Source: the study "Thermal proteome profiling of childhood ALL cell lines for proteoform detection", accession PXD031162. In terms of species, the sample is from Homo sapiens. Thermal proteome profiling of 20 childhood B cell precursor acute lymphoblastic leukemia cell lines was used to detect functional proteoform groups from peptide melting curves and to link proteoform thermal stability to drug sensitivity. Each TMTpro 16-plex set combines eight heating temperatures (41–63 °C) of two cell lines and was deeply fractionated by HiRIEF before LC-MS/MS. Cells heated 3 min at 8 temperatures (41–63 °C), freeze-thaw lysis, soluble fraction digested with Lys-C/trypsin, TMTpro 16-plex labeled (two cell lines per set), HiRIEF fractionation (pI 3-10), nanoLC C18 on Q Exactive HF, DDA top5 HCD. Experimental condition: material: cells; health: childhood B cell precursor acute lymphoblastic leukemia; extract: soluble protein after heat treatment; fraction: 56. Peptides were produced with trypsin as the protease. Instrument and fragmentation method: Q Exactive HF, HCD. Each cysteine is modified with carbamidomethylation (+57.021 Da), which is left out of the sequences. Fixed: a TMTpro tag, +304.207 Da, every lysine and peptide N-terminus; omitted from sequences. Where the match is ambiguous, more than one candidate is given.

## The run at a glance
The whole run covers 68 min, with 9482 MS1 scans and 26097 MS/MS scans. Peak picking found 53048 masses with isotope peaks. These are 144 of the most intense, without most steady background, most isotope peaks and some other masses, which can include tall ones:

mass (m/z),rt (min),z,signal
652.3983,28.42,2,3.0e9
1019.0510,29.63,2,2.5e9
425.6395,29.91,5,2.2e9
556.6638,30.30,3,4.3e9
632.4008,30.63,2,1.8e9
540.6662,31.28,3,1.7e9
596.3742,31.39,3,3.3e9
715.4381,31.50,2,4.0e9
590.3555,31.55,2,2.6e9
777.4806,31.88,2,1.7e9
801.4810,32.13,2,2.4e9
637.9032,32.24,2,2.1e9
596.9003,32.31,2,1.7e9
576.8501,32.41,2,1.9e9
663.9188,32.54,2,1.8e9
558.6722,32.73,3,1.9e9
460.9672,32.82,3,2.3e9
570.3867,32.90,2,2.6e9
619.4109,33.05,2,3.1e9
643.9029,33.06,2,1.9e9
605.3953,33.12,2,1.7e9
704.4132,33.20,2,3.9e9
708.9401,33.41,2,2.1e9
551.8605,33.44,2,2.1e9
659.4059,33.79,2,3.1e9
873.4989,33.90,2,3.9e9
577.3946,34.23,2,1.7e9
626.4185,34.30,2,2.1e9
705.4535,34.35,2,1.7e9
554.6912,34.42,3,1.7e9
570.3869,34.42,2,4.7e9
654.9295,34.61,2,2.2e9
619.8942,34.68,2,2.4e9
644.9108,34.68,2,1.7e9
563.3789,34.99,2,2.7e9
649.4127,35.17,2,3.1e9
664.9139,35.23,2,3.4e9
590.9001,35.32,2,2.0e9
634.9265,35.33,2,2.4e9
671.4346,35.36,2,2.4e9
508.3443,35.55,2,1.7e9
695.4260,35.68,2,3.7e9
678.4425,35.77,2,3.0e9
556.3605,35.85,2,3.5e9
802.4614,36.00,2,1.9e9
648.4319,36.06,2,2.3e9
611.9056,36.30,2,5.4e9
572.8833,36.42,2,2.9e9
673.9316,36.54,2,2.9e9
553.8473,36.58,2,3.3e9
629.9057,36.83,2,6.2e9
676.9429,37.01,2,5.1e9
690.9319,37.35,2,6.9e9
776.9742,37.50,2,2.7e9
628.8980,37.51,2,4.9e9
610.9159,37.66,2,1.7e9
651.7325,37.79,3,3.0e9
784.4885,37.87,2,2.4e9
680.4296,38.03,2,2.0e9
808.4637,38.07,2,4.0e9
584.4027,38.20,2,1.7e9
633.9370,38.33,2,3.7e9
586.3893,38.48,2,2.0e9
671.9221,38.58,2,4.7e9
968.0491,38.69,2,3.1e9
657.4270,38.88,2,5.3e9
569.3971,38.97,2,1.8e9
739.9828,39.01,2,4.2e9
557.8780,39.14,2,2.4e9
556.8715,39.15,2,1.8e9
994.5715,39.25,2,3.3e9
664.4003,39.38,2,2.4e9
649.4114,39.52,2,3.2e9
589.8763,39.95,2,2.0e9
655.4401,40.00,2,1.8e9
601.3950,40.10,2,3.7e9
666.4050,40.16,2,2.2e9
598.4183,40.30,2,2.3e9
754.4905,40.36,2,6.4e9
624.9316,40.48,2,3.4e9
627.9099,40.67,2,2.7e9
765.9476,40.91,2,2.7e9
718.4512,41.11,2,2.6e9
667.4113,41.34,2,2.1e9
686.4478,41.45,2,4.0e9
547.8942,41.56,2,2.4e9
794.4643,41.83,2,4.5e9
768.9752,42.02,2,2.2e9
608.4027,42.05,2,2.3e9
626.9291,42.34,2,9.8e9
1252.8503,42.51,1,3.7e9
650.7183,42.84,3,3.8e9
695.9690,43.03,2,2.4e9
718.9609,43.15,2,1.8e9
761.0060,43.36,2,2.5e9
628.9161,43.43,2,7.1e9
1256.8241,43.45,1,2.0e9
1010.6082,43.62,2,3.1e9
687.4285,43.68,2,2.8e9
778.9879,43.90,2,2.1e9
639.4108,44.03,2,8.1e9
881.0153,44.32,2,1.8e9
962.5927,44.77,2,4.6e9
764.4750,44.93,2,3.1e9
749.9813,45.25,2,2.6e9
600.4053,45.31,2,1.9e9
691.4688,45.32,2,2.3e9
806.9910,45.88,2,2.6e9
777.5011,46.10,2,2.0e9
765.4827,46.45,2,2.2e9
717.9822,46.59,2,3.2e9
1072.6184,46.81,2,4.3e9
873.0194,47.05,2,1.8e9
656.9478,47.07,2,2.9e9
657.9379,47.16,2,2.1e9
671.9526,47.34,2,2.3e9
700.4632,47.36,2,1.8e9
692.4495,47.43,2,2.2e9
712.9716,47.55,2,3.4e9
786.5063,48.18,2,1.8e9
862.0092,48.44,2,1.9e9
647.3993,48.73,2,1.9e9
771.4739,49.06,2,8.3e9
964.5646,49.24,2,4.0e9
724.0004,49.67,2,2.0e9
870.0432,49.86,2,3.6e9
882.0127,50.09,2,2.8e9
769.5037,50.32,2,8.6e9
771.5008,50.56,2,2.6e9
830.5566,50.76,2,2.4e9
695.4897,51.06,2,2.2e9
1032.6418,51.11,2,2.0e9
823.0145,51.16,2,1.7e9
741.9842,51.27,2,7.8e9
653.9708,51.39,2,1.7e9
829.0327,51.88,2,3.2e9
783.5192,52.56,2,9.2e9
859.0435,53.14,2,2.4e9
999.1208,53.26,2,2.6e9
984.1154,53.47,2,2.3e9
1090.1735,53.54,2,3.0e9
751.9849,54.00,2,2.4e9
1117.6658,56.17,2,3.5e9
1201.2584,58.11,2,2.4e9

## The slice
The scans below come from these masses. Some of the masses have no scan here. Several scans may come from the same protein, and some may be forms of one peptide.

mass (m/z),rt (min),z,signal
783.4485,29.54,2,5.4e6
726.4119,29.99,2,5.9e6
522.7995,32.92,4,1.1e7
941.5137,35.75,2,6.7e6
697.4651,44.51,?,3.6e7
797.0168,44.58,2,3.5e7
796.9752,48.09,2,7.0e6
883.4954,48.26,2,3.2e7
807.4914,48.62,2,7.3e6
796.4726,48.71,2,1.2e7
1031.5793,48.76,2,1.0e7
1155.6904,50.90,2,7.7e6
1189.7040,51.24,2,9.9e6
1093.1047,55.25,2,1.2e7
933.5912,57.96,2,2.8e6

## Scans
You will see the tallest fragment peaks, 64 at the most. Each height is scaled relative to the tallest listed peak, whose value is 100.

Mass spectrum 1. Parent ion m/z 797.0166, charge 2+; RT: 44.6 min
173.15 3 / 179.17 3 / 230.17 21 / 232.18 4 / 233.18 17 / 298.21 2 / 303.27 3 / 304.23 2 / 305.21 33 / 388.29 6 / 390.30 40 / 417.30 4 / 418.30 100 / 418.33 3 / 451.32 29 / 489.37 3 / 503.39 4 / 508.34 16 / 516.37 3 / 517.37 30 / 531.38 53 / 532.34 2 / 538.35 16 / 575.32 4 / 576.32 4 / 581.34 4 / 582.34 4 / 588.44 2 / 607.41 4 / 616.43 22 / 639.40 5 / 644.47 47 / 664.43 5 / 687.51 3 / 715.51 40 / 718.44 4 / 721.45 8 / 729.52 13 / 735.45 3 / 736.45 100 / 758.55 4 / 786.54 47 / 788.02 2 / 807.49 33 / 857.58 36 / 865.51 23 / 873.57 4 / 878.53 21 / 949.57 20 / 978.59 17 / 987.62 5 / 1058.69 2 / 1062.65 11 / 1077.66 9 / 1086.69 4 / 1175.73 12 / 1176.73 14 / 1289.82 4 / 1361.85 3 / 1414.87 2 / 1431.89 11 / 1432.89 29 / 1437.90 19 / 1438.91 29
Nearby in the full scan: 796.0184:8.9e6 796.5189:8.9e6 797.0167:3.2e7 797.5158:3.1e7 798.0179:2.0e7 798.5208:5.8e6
Matched peaks: 451.32 (y1), 538.35 (y2), 639.40 (y3), 736.45 (y4), 807.49 (y5), 878.53 (y6), 949.57 (y7), 1062.65 (y8), 1175.73 (y9), 418.30 (b1), 531.38 (b2), 644.47 (b3), 715.51 (b4), 786.54 (b5), 857.58 (b6), 718.44 (y4-H2O), 390.30 (a1), 503.39 (a2), 687.51 (a4), 758.55 (a5), 788.02 (precursor-H2O²⁺), 298.21 (int(LLA)), 305.21 (intact tag)
Best match: ILLAAAPTSK - 99%
Source protein: Striatin-interacting protein 1 (STRIP1, Q5VSL9) (or a close relative)
Probably mixed in: LVVLGSGGVGK [z=2] - 508.34 (y2), 517.37 (b2), 607.41 (y3), 616.43 (b3), 664.43 (y4), 721.45 (y5), 729.52 (b4), 865.51 (y7), 873.57 (b6), 978.59 (y8), 987.62 (b8), 1077.66 (y9), 1086.69 (b9), 1176.73 (y10)

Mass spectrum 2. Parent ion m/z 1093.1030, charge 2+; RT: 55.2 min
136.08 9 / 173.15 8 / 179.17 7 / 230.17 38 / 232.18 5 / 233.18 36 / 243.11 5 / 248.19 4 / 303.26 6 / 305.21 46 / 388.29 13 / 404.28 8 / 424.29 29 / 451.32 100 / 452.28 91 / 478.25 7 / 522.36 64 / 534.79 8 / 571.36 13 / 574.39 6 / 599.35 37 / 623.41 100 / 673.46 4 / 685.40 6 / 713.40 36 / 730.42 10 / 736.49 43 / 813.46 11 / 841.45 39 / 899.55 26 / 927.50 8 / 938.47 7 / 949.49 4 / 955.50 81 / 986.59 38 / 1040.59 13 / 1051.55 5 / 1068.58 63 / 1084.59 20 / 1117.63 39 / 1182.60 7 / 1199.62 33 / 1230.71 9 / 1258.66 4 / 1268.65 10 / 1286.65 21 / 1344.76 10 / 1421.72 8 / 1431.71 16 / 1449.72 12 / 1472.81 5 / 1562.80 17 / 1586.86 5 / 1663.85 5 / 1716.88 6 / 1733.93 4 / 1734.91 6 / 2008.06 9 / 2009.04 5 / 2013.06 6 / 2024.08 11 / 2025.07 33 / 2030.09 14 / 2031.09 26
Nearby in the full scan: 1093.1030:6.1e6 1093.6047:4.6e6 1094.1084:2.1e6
Matched peaks: 451.32 (y1), 522.36 (y2), 623.41 (y3), 736.49 (y4), 899.55 (y5), 986.59 (y6), 1117.63 (y7), 1230.71 (y8), 1344.76 (y9), 1472.81 (y10), 1586.86 (y11), 1733.93 (y12), 452.28 (b1), 599.35 (b2), 713.40 (b3), 841.45 (b4), 955.50 (b5), 1068.58 (b6), 1199.62 (b7), 1286.65 (b8), 1449.72 (b9), 1562.80 (b10), 1663.85 (b11), 938.47 (b5-NH3), 1051.55 (b6-NH3), 1182.60 (b7-NH3), 1268.65 (b8-H2O), 1431.71 (b9-H2O), 1716.88 (b12-H2O), 424.29 (a1), 571.36 (a2), 685.40 (a3), 813.46 (a4), 927.50 (a5), 1040.59 (a6), 1258.66 (a8), 1421.72 (a9), 1084.59 (precursor-NH3²⁺), 243.11 (int(NQ)), 136.08 (immonium Y), 305.21 (intact tag)
Best match: FFNQNIMSYITAK - 99%
Source protein: Striatin-interacting protein 1 (STRIP1, Q5VSL9)

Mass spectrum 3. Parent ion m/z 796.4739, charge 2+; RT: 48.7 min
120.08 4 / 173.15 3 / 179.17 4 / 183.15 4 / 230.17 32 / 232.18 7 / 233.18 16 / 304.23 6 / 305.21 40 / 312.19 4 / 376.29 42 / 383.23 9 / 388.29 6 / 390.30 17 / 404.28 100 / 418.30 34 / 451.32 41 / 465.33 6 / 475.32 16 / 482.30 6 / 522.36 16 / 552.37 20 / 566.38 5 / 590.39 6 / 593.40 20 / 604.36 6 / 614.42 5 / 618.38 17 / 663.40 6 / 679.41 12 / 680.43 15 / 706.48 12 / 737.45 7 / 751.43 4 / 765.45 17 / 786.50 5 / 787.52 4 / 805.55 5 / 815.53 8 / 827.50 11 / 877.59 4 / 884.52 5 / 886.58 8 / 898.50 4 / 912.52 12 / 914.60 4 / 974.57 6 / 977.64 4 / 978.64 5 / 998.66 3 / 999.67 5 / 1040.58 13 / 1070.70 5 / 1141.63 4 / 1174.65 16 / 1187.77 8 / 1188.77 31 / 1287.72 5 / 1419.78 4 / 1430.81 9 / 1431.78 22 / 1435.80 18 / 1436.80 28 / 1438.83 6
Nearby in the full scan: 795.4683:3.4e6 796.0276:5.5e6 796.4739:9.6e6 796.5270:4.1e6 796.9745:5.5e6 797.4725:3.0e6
Matched peaks: 451.32 (y1), 552.37 (y2), 680.43 (y3), 827.50 (y4), 974.57 (y5), 1174.65 (y7), 418.30 (b1), 475.32 (b2), 618.38 (b3), 765.45 (b4), 912.52 (b5), 1040.58 (b6), 1141.63 (b7), 663.40 (y3-NH3), 390.30 (a1), 590.39 (a3), 737.45 (a4), 884.52 (a5), 120.08 (immonium F), 305.21 (intact tag)
Best match: LGE(me)FFQTK - 90%
Source protein: 116 kDa U5 small nuclear ribonucleoprotein component (EFTUD2, Q15029)

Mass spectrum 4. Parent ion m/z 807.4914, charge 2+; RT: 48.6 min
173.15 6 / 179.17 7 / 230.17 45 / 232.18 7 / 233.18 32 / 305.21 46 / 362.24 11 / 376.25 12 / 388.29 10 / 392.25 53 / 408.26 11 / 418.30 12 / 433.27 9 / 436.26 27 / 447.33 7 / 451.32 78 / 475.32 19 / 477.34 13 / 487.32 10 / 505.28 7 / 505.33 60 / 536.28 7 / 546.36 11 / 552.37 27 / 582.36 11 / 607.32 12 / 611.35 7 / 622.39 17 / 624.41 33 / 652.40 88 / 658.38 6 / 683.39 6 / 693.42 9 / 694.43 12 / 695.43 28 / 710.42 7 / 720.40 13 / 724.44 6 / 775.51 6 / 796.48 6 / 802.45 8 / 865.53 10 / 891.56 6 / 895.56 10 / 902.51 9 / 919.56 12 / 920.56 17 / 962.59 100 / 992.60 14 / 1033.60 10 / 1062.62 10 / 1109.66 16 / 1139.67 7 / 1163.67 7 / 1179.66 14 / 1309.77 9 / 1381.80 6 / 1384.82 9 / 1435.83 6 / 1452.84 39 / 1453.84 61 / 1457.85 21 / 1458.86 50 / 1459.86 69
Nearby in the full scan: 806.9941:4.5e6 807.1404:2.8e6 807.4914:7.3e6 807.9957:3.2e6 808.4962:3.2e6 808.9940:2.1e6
Matched peaks: 451.32 (y1), 552.37 (y2), 695.43 (y3), 865.53 (y5), 433.27 (y5²⁺), 962.59 (y6), 1109.66 (y7), 392.25 (b1), 505.33 (b2), 652.40 (b3), 919.56 (b6), 1062.62 (b7), 1163.67 (b8), 487.32 (b2-H2O), 477.34 (a2), 624.41 (a3), 891.56 (a6), 305.21 (intact tag)
Best match: SLFPGLE(me)TK - 90%
Source protein: Pseudouridylate synthase 7 homolog (PUS7, Q96PZ0)

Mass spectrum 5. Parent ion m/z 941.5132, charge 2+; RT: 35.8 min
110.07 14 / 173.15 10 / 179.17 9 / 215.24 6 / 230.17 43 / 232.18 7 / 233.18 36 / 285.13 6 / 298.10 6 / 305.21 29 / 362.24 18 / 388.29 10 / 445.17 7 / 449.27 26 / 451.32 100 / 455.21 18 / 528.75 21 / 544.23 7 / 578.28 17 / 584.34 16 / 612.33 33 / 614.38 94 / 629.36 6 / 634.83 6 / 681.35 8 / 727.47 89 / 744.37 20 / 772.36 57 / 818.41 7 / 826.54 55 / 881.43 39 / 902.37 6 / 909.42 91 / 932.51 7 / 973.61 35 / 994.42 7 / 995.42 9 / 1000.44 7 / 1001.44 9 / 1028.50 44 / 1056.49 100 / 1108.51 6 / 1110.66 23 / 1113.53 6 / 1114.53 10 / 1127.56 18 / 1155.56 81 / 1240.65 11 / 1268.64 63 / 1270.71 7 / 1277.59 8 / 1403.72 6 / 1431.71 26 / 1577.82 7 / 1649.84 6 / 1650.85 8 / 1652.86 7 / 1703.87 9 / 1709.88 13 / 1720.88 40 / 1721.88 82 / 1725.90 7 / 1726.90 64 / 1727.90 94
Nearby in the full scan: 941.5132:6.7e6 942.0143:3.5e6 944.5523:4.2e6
Matched peaks: 451.32 (y1), 614.38 (y2), 727.47 (y3), 826.54 (y4), 973.61 (y5), 1110.66 (y6), 362.24 (b1), 449.27 (b2), 612.33 (b3), 772.36 (b4), 909.42 (b5), 455.21 (b5²⁺), 1056.49 (b6), 528.75 (b6²⁺), 1155.56 (b7), 578.28 (b7²⁺), 1268.64 (b8), 634.83 (b8²⁺), 1431.71 (b9), 584.34 (a3), 744.37 (a4), 881.43 (a5), 1028.50 (a6), 1127.56 (a7), 1240.65 (a8), 1403.72 (a9), 932.51 (precursor-H2O²⁺), 285.13 (int(HF)), 298.10 (int(CH)), 445.17 (int(CHF)), 544.23 (int(CHFV)), 110.07 (immonium H), 305.21 (intact tag)
Best match: GSYCHFVLYK - 99%
Source protein: Pseudouridylate synthase 7 homolog (PUS7, Q96PZ0)

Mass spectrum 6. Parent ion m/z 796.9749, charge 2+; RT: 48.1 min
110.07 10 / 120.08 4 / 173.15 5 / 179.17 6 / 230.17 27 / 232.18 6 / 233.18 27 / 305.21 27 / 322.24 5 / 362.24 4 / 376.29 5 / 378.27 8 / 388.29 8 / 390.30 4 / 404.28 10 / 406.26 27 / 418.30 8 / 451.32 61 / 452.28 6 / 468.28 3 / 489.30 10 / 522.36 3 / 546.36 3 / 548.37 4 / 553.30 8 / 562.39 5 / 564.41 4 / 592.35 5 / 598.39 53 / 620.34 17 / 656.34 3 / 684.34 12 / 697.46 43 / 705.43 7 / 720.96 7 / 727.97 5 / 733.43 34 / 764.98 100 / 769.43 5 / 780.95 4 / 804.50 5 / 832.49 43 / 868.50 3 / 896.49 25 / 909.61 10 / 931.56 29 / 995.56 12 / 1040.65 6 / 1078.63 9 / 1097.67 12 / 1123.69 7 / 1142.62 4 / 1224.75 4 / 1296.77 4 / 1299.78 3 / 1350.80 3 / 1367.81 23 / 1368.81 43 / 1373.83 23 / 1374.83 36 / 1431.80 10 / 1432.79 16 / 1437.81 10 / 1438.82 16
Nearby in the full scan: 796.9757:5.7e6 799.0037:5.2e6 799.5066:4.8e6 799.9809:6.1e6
Matched peaks: 451.32 (y1), 598.39 (y2), 697.46 (y3), 909.61 (y5), 1040.65 (y6), 406.26 (b1), 553.30 (b2), 684.34 (b3), 896.49 (b5), 995.56 (b6), 1142.62 (b7), 1123.69 (y7-CH4SO), 489.30 (b2-CH4SO), 620.34 (b3-CH4SO), 733.43 (b4-CH4SO), 832.49 (b5-CH4SO), 931.56 (b6-CH4SO), 1078.63 (b7-CH4SO), 378.27 (a1), 656.34 (a3), 868.50 (a5), 764.98 (precursor-CH4SO²⁺), 120.08 (immonium F), 305.21 (intact tag)
Best match: TM(ox)MLVVFK - 99%
Source protein: Striatin-interacting protein 1 (STRIP1, Q5VSL9) (or a close relative)

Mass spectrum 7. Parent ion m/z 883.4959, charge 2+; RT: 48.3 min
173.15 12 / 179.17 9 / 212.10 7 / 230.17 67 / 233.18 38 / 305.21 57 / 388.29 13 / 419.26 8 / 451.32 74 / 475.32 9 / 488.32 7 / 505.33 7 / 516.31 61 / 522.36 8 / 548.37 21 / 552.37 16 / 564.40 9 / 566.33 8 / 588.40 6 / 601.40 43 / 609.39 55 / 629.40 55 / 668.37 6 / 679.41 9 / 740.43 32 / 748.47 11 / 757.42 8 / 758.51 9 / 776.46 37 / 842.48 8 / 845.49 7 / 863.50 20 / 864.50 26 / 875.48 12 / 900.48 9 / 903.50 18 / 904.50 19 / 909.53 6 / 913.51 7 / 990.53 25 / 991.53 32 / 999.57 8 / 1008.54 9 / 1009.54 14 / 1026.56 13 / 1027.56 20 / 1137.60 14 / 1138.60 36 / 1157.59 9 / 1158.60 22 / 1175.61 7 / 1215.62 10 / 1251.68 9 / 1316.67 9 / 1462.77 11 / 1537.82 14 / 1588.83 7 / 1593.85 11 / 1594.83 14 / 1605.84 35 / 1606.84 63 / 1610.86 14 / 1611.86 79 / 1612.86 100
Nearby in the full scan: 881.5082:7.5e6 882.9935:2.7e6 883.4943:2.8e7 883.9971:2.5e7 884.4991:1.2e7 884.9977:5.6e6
Matched peaks: 451.32 (y1), 552.37 (y2), 609.39 (y3), 740.43 (y4), 903.50 (y5), 990.53 (y6), 1137.60 (y7), 516.31 (b2), 629.40 (b3), 776.46 (b4), 863.50 (b5), 1026.56 (b6), 1157.59 (b7), 845.49 (b5-H2O), 1008.54 (b6-H2O), 1009.54 (b6-NH3), 488.32 (a2), 601.40 (a3), 748.47 (a4), 305.21 (intact tag), 904.50 (y5+i)
Best match: PNIFSYMGTK - 99%
Source protein: Pseudouridylate synthase 7 homolog (PUS7, Q96PZ0)

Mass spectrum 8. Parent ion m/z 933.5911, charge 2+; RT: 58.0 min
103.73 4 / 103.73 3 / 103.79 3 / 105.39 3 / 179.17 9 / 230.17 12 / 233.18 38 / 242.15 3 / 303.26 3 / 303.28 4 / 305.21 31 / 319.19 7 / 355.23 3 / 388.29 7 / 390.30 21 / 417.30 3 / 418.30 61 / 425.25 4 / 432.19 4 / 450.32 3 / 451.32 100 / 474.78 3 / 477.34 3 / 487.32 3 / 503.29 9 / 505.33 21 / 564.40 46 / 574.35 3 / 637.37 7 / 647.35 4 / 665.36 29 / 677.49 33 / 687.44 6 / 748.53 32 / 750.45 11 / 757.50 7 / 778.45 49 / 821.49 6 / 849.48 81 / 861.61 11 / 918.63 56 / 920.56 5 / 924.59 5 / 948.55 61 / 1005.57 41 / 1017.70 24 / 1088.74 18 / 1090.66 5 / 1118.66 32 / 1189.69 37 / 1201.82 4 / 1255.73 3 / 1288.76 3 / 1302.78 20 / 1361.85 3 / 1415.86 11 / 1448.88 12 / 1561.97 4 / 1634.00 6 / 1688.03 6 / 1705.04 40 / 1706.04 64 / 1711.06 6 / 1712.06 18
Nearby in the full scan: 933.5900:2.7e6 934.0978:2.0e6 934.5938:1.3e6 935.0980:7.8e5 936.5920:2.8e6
Matched peaks: 451.32 (y1), 564.40 (y2), 677.49 (y3), 748.53 (y4), 861.61 (y5), 918.63 (y6), 1017.70 (y7), 1088.74 (y8), 1201.82 (y9), 1361.85 (y10), 1448.88 (y11), 418.30 (b1), 505.33 (b2), 665.36 (b3), 778.45 (b4), 849.48 (b5), 948.55 (b6), 1005.57 (b7), 1118.66 (b8), 1189.69 (b9), 1302.78 (b10), 1415.86 (b11), 487.32 (b2-H2O), 647.35 (b3-H2O), 390.30 (a1), 477.34 (a2), 637.37 (a3), 750.45 (a4), 821.49 (a5), 920.56 (a6), 1090.66 (a8), 924.59 (precursor-H2O²⁺), 242.15 (int(GLA)), 355.23 (int(GLAL)), 432.19 (int(SCLA)), 305.21 (intact tag)
Best match: LSCLAVGLALLK - 99%
Source protein: Nucleolar protein 14 (NOP14, P78316)

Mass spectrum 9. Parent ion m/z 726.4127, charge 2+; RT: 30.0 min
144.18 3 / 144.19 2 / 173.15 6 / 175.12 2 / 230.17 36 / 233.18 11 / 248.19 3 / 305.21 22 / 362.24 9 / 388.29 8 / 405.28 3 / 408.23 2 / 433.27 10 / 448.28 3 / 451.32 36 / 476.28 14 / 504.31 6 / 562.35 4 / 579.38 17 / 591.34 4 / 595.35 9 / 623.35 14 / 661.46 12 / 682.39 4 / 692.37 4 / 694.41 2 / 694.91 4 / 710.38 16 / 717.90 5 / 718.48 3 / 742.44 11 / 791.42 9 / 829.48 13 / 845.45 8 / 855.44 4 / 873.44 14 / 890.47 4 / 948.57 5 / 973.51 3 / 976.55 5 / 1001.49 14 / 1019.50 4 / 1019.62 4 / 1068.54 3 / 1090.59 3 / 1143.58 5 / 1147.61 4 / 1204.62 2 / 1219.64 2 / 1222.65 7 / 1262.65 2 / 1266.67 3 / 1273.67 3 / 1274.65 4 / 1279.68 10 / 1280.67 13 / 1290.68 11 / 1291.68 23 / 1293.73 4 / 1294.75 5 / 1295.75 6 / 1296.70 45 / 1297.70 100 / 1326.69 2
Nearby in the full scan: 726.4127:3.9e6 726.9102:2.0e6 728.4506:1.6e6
Matched peaks: 451.32 (y1), 579.38 (y2), 742.44 (y3), 829.48 (y4), 976.55 (y5), 1090.59 (y6), 362.24 (b1), 476.28 (b2), 623.35 (b3), 710.38 (b4), 873.44 (b5), 1001.49 (b6), 562.35 (y2-NH3), 692.37 (b4-H2O), 855.44 (b5-H2O), 448.28 (a2), 595.35 (a3), 682.39 (a4), 845.45 (a5), 973.51 (a6), 717.90 (precursor-NH3²⁺), 305.21 (intact tag)
Best match: GNFSYQK - 99%
Source protein: Pseudouridylate synthase 7 homolog (PUS7, Q96PZ0)

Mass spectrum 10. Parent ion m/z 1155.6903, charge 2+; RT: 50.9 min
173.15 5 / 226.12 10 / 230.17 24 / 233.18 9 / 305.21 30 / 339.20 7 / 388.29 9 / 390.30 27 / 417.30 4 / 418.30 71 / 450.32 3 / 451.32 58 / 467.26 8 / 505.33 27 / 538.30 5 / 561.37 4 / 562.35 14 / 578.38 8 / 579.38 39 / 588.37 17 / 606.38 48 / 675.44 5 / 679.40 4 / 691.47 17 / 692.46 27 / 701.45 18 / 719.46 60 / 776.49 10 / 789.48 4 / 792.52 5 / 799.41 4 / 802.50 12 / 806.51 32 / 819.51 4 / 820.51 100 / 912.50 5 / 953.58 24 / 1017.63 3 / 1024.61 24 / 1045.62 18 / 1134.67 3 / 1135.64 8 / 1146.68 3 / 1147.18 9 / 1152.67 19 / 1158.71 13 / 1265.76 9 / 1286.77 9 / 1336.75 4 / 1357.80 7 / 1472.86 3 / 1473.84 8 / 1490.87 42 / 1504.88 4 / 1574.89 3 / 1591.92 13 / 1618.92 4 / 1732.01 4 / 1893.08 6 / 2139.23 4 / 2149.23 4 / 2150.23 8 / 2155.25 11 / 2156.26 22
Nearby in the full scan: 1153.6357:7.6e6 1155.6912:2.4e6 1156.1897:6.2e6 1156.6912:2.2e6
Matched peaks: 451.32 (y1), 579.38 (y2), 692.46 (y3), 806.51 (y4), 953.58 (y5), 1024.61 (y6), 1152.67 (y7), 1265.76 (y8), 1490.87 (y10), 1591.92 (y11), 1893.08 (y14), 418.30 (b1), 505.33 (b2), 606.38 (b3), 719.46 (b4), 820.51 (b5), 1045.62 (b7), 1158.71 (b8), 1286.77 (b9), 1357.80 (b10), 1504.88 (b11), 1618.92 (b12), 1732.01 (b13), 561.37 (y2-H2O), 562.35 (y2-NH3), 675.44 (y3-NH3), 789.48 (y4-NH3), 1135.64 (y7-NH3), 1473.84 (y10-NH3), 1574.89 (y11-NH3), 588.37 (b3-H2O), 701.45 (b4-H2O), 802.50 (b5-H2O), 390.30 (a1), 578.38 (a3), 691.47 (a4), 792.52 (a5), 1017.63 (a7), 1146.68 (precursor-H2O²⁺), 1147.18 (precursor-NH3²⁺), 226.12 (int(PQ)), 339.20 (int(PQI)), 467.26 (int(PQIQ)), 538.30 (int(PQIQA)), 305.21 (intact tag)
Best match: ISTITPQIQAFNLQK - 99%
Source protein: Cell division cycle protein 27 homolog (CDC27, P30260)

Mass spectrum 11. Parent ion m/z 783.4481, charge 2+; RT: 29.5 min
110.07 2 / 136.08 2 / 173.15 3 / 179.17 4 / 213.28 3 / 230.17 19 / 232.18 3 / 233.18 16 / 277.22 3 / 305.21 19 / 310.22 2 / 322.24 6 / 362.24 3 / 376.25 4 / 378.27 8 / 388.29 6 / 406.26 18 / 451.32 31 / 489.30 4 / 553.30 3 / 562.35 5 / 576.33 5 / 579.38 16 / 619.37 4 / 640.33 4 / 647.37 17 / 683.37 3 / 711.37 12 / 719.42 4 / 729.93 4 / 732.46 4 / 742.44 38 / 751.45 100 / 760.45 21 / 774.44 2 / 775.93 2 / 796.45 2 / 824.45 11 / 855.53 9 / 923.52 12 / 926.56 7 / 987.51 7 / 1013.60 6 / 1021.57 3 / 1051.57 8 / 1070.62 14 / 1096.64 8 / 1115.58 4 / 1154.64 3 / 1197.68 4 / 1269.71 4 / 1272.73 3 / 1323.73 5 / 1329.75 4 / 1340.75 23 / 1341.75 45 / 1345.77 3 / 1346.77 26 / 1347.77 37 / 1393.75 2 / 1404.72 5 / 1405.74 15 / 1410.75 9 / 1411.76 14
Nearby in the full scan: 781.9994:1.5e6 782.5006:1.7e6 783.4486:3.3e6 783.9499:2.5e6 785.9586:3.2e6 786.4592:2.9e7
Matched peaks: 451.32 (y1), 579.38 (y2), 742.44 (y3), 855.53 (y4), 926.56 (y5), 1013.60 (y6), 406.26 (b1), 553.30 (b2), 640.33 (b3), 711.37 (b4), 824.45 (b5), 987.51 (b6), 1115.58 (b7), 562.35 (y2-NH3), 1096.64 (y7-CH4SO), 489.30 (b2-CH4SO), 576.33 (b3-CH4SO), 647.37 (b4-CH4SO), 760.45 (b5-CH4SO), 923.52 (b6-CH4SO), 1051.57 (b7-CH4SO), 378.27 (a1), 683.37 (a4), 796.45 (a5), 751.45 (precursor-CH4SO²⁺), 774.44 (precursor-H2O²⁺), 136.08 (immonium Y), 305.21 (intact tag)
Best match: TM(ox)SAIYQK - 99%
Source protein: Striatin-interacting protein 1 (STRIP1, Q5VSL9) (or a close relative)

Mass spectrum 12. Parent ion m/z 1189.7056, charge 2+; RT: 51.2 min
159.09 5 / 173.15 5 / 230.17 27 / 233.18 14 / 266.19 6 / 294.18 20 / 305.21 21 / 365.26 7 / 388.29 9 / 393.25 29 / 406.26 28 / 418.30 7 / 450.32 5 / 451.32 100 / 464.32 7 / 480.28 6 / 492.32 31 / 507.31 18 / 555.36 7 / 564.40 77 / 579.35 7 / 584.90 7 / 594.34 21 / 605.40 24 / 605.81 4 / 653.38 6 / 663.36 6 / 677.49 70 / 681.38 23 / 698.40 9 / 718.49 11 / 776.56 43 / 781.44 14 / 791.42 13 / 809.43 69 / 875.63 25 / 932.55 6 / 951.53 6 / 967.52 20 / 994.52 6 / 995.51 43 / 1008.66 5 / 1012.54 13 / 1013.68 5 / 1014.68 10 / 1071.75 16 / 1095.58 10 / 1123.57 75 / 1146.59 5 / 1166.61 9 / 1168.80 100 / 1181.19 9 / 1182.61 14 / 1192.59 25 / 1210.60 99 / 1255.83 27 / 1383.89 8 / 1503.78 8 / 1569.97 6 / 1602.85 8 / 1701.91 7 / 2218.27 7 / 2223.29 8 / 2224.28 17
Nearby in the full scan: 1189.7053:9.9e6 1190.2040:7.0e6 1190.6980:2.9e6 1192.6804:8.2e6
Matched peaks: 451.32 (y1), 564.40 (y2), 677.49 (y3), 776.56 (y4), 875.63 (y5), 1071.75 (y7), 1168.80 (y8), 584.90 (y8²⁺), 1255.83 (y9), 1383.89 (y10), 1569.97 (y11), 406.26 (b1), 507.31 (b2), 594.34 (b3), 681.38 (b4), 809.43 (b5), 995.51 (b6), 1123.57 (b7), 1210.60 (b8), 1503.78 (b11), 1602.85 (b12), 1701.91 (b13), 663.36 (b4-H2O), 791.42 (b5-H2O), 1192.59 (b8-H2O), 653.38 (a4), 781.44 (a5), 967.52 (a6), 1095.58 (a7), 1182.61 (a8), 1181.19 (precursor-NH3²⁺), 294.18 (int(PPV)), 393.25 (int(PPVV)), 492.32 (int(PPVVV)), 605.40 (int(PPVVVI)), 159.09 (immonium W), 305.21 (intact tag)
Best match: TTSSQWQSPPVVVILK - 99%
Source protein: Origin recognition complex subunit 3 (ORC3, Q9UBD5)

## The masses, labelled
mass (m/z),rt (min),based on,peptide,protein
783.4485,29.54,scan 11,TM(ox)SAIYQK,STRIP1 (or a close relative)
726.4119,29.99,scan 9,GNFSYQK,PUS7
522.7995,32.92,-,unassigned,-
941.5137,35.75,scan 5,GSYCHFVLYK,PUS7
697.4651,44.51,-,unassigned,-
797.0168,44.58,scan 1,ILLAAAPTSK,STRIP1 (or a close relative)
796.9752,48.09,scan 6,TM(ox)MLVVFK,STRIP1 (or a close relative)
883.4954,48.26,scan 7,PNIFSYMGTK,PUS7
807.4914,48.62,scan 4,SLFPGLE(me)TK,PUS7
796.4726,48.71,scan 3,LGE(me)FFQTK,EFTUD2
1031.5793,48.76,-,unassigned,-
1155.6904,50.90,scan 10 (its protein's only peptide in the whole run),ISTITPQIQAFNLQK,CDC27 (rests on one peptide)
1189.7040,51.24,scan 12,TTSSQWQSPPVVVILK,ORC3
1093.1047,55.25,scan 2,FFNQNIMSYITAK,STRIP1
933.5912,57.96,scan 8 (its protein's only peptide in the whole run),LSCLAVGLALLK,NOP14 (rests on one peptide)

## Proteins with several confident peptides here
- Scans 1, 2, 6 and 11: 4 peptides of Striatin-interacting protein 1 (STRIP1, Q5VSL9). These scans cover residues 527-536, 616-628, 686-693 and 735-742 of its 837 residues. 3 of the peptides could also come from a close relative.
- Scans 4, 5, 7 and 9: 4 peptides of Pseudouridylate synthase 7 homolog (PUS7, Q96PZ0). These scans cover residues 213-221, 255-264, 284-293 and 326-332 of its 661 residues.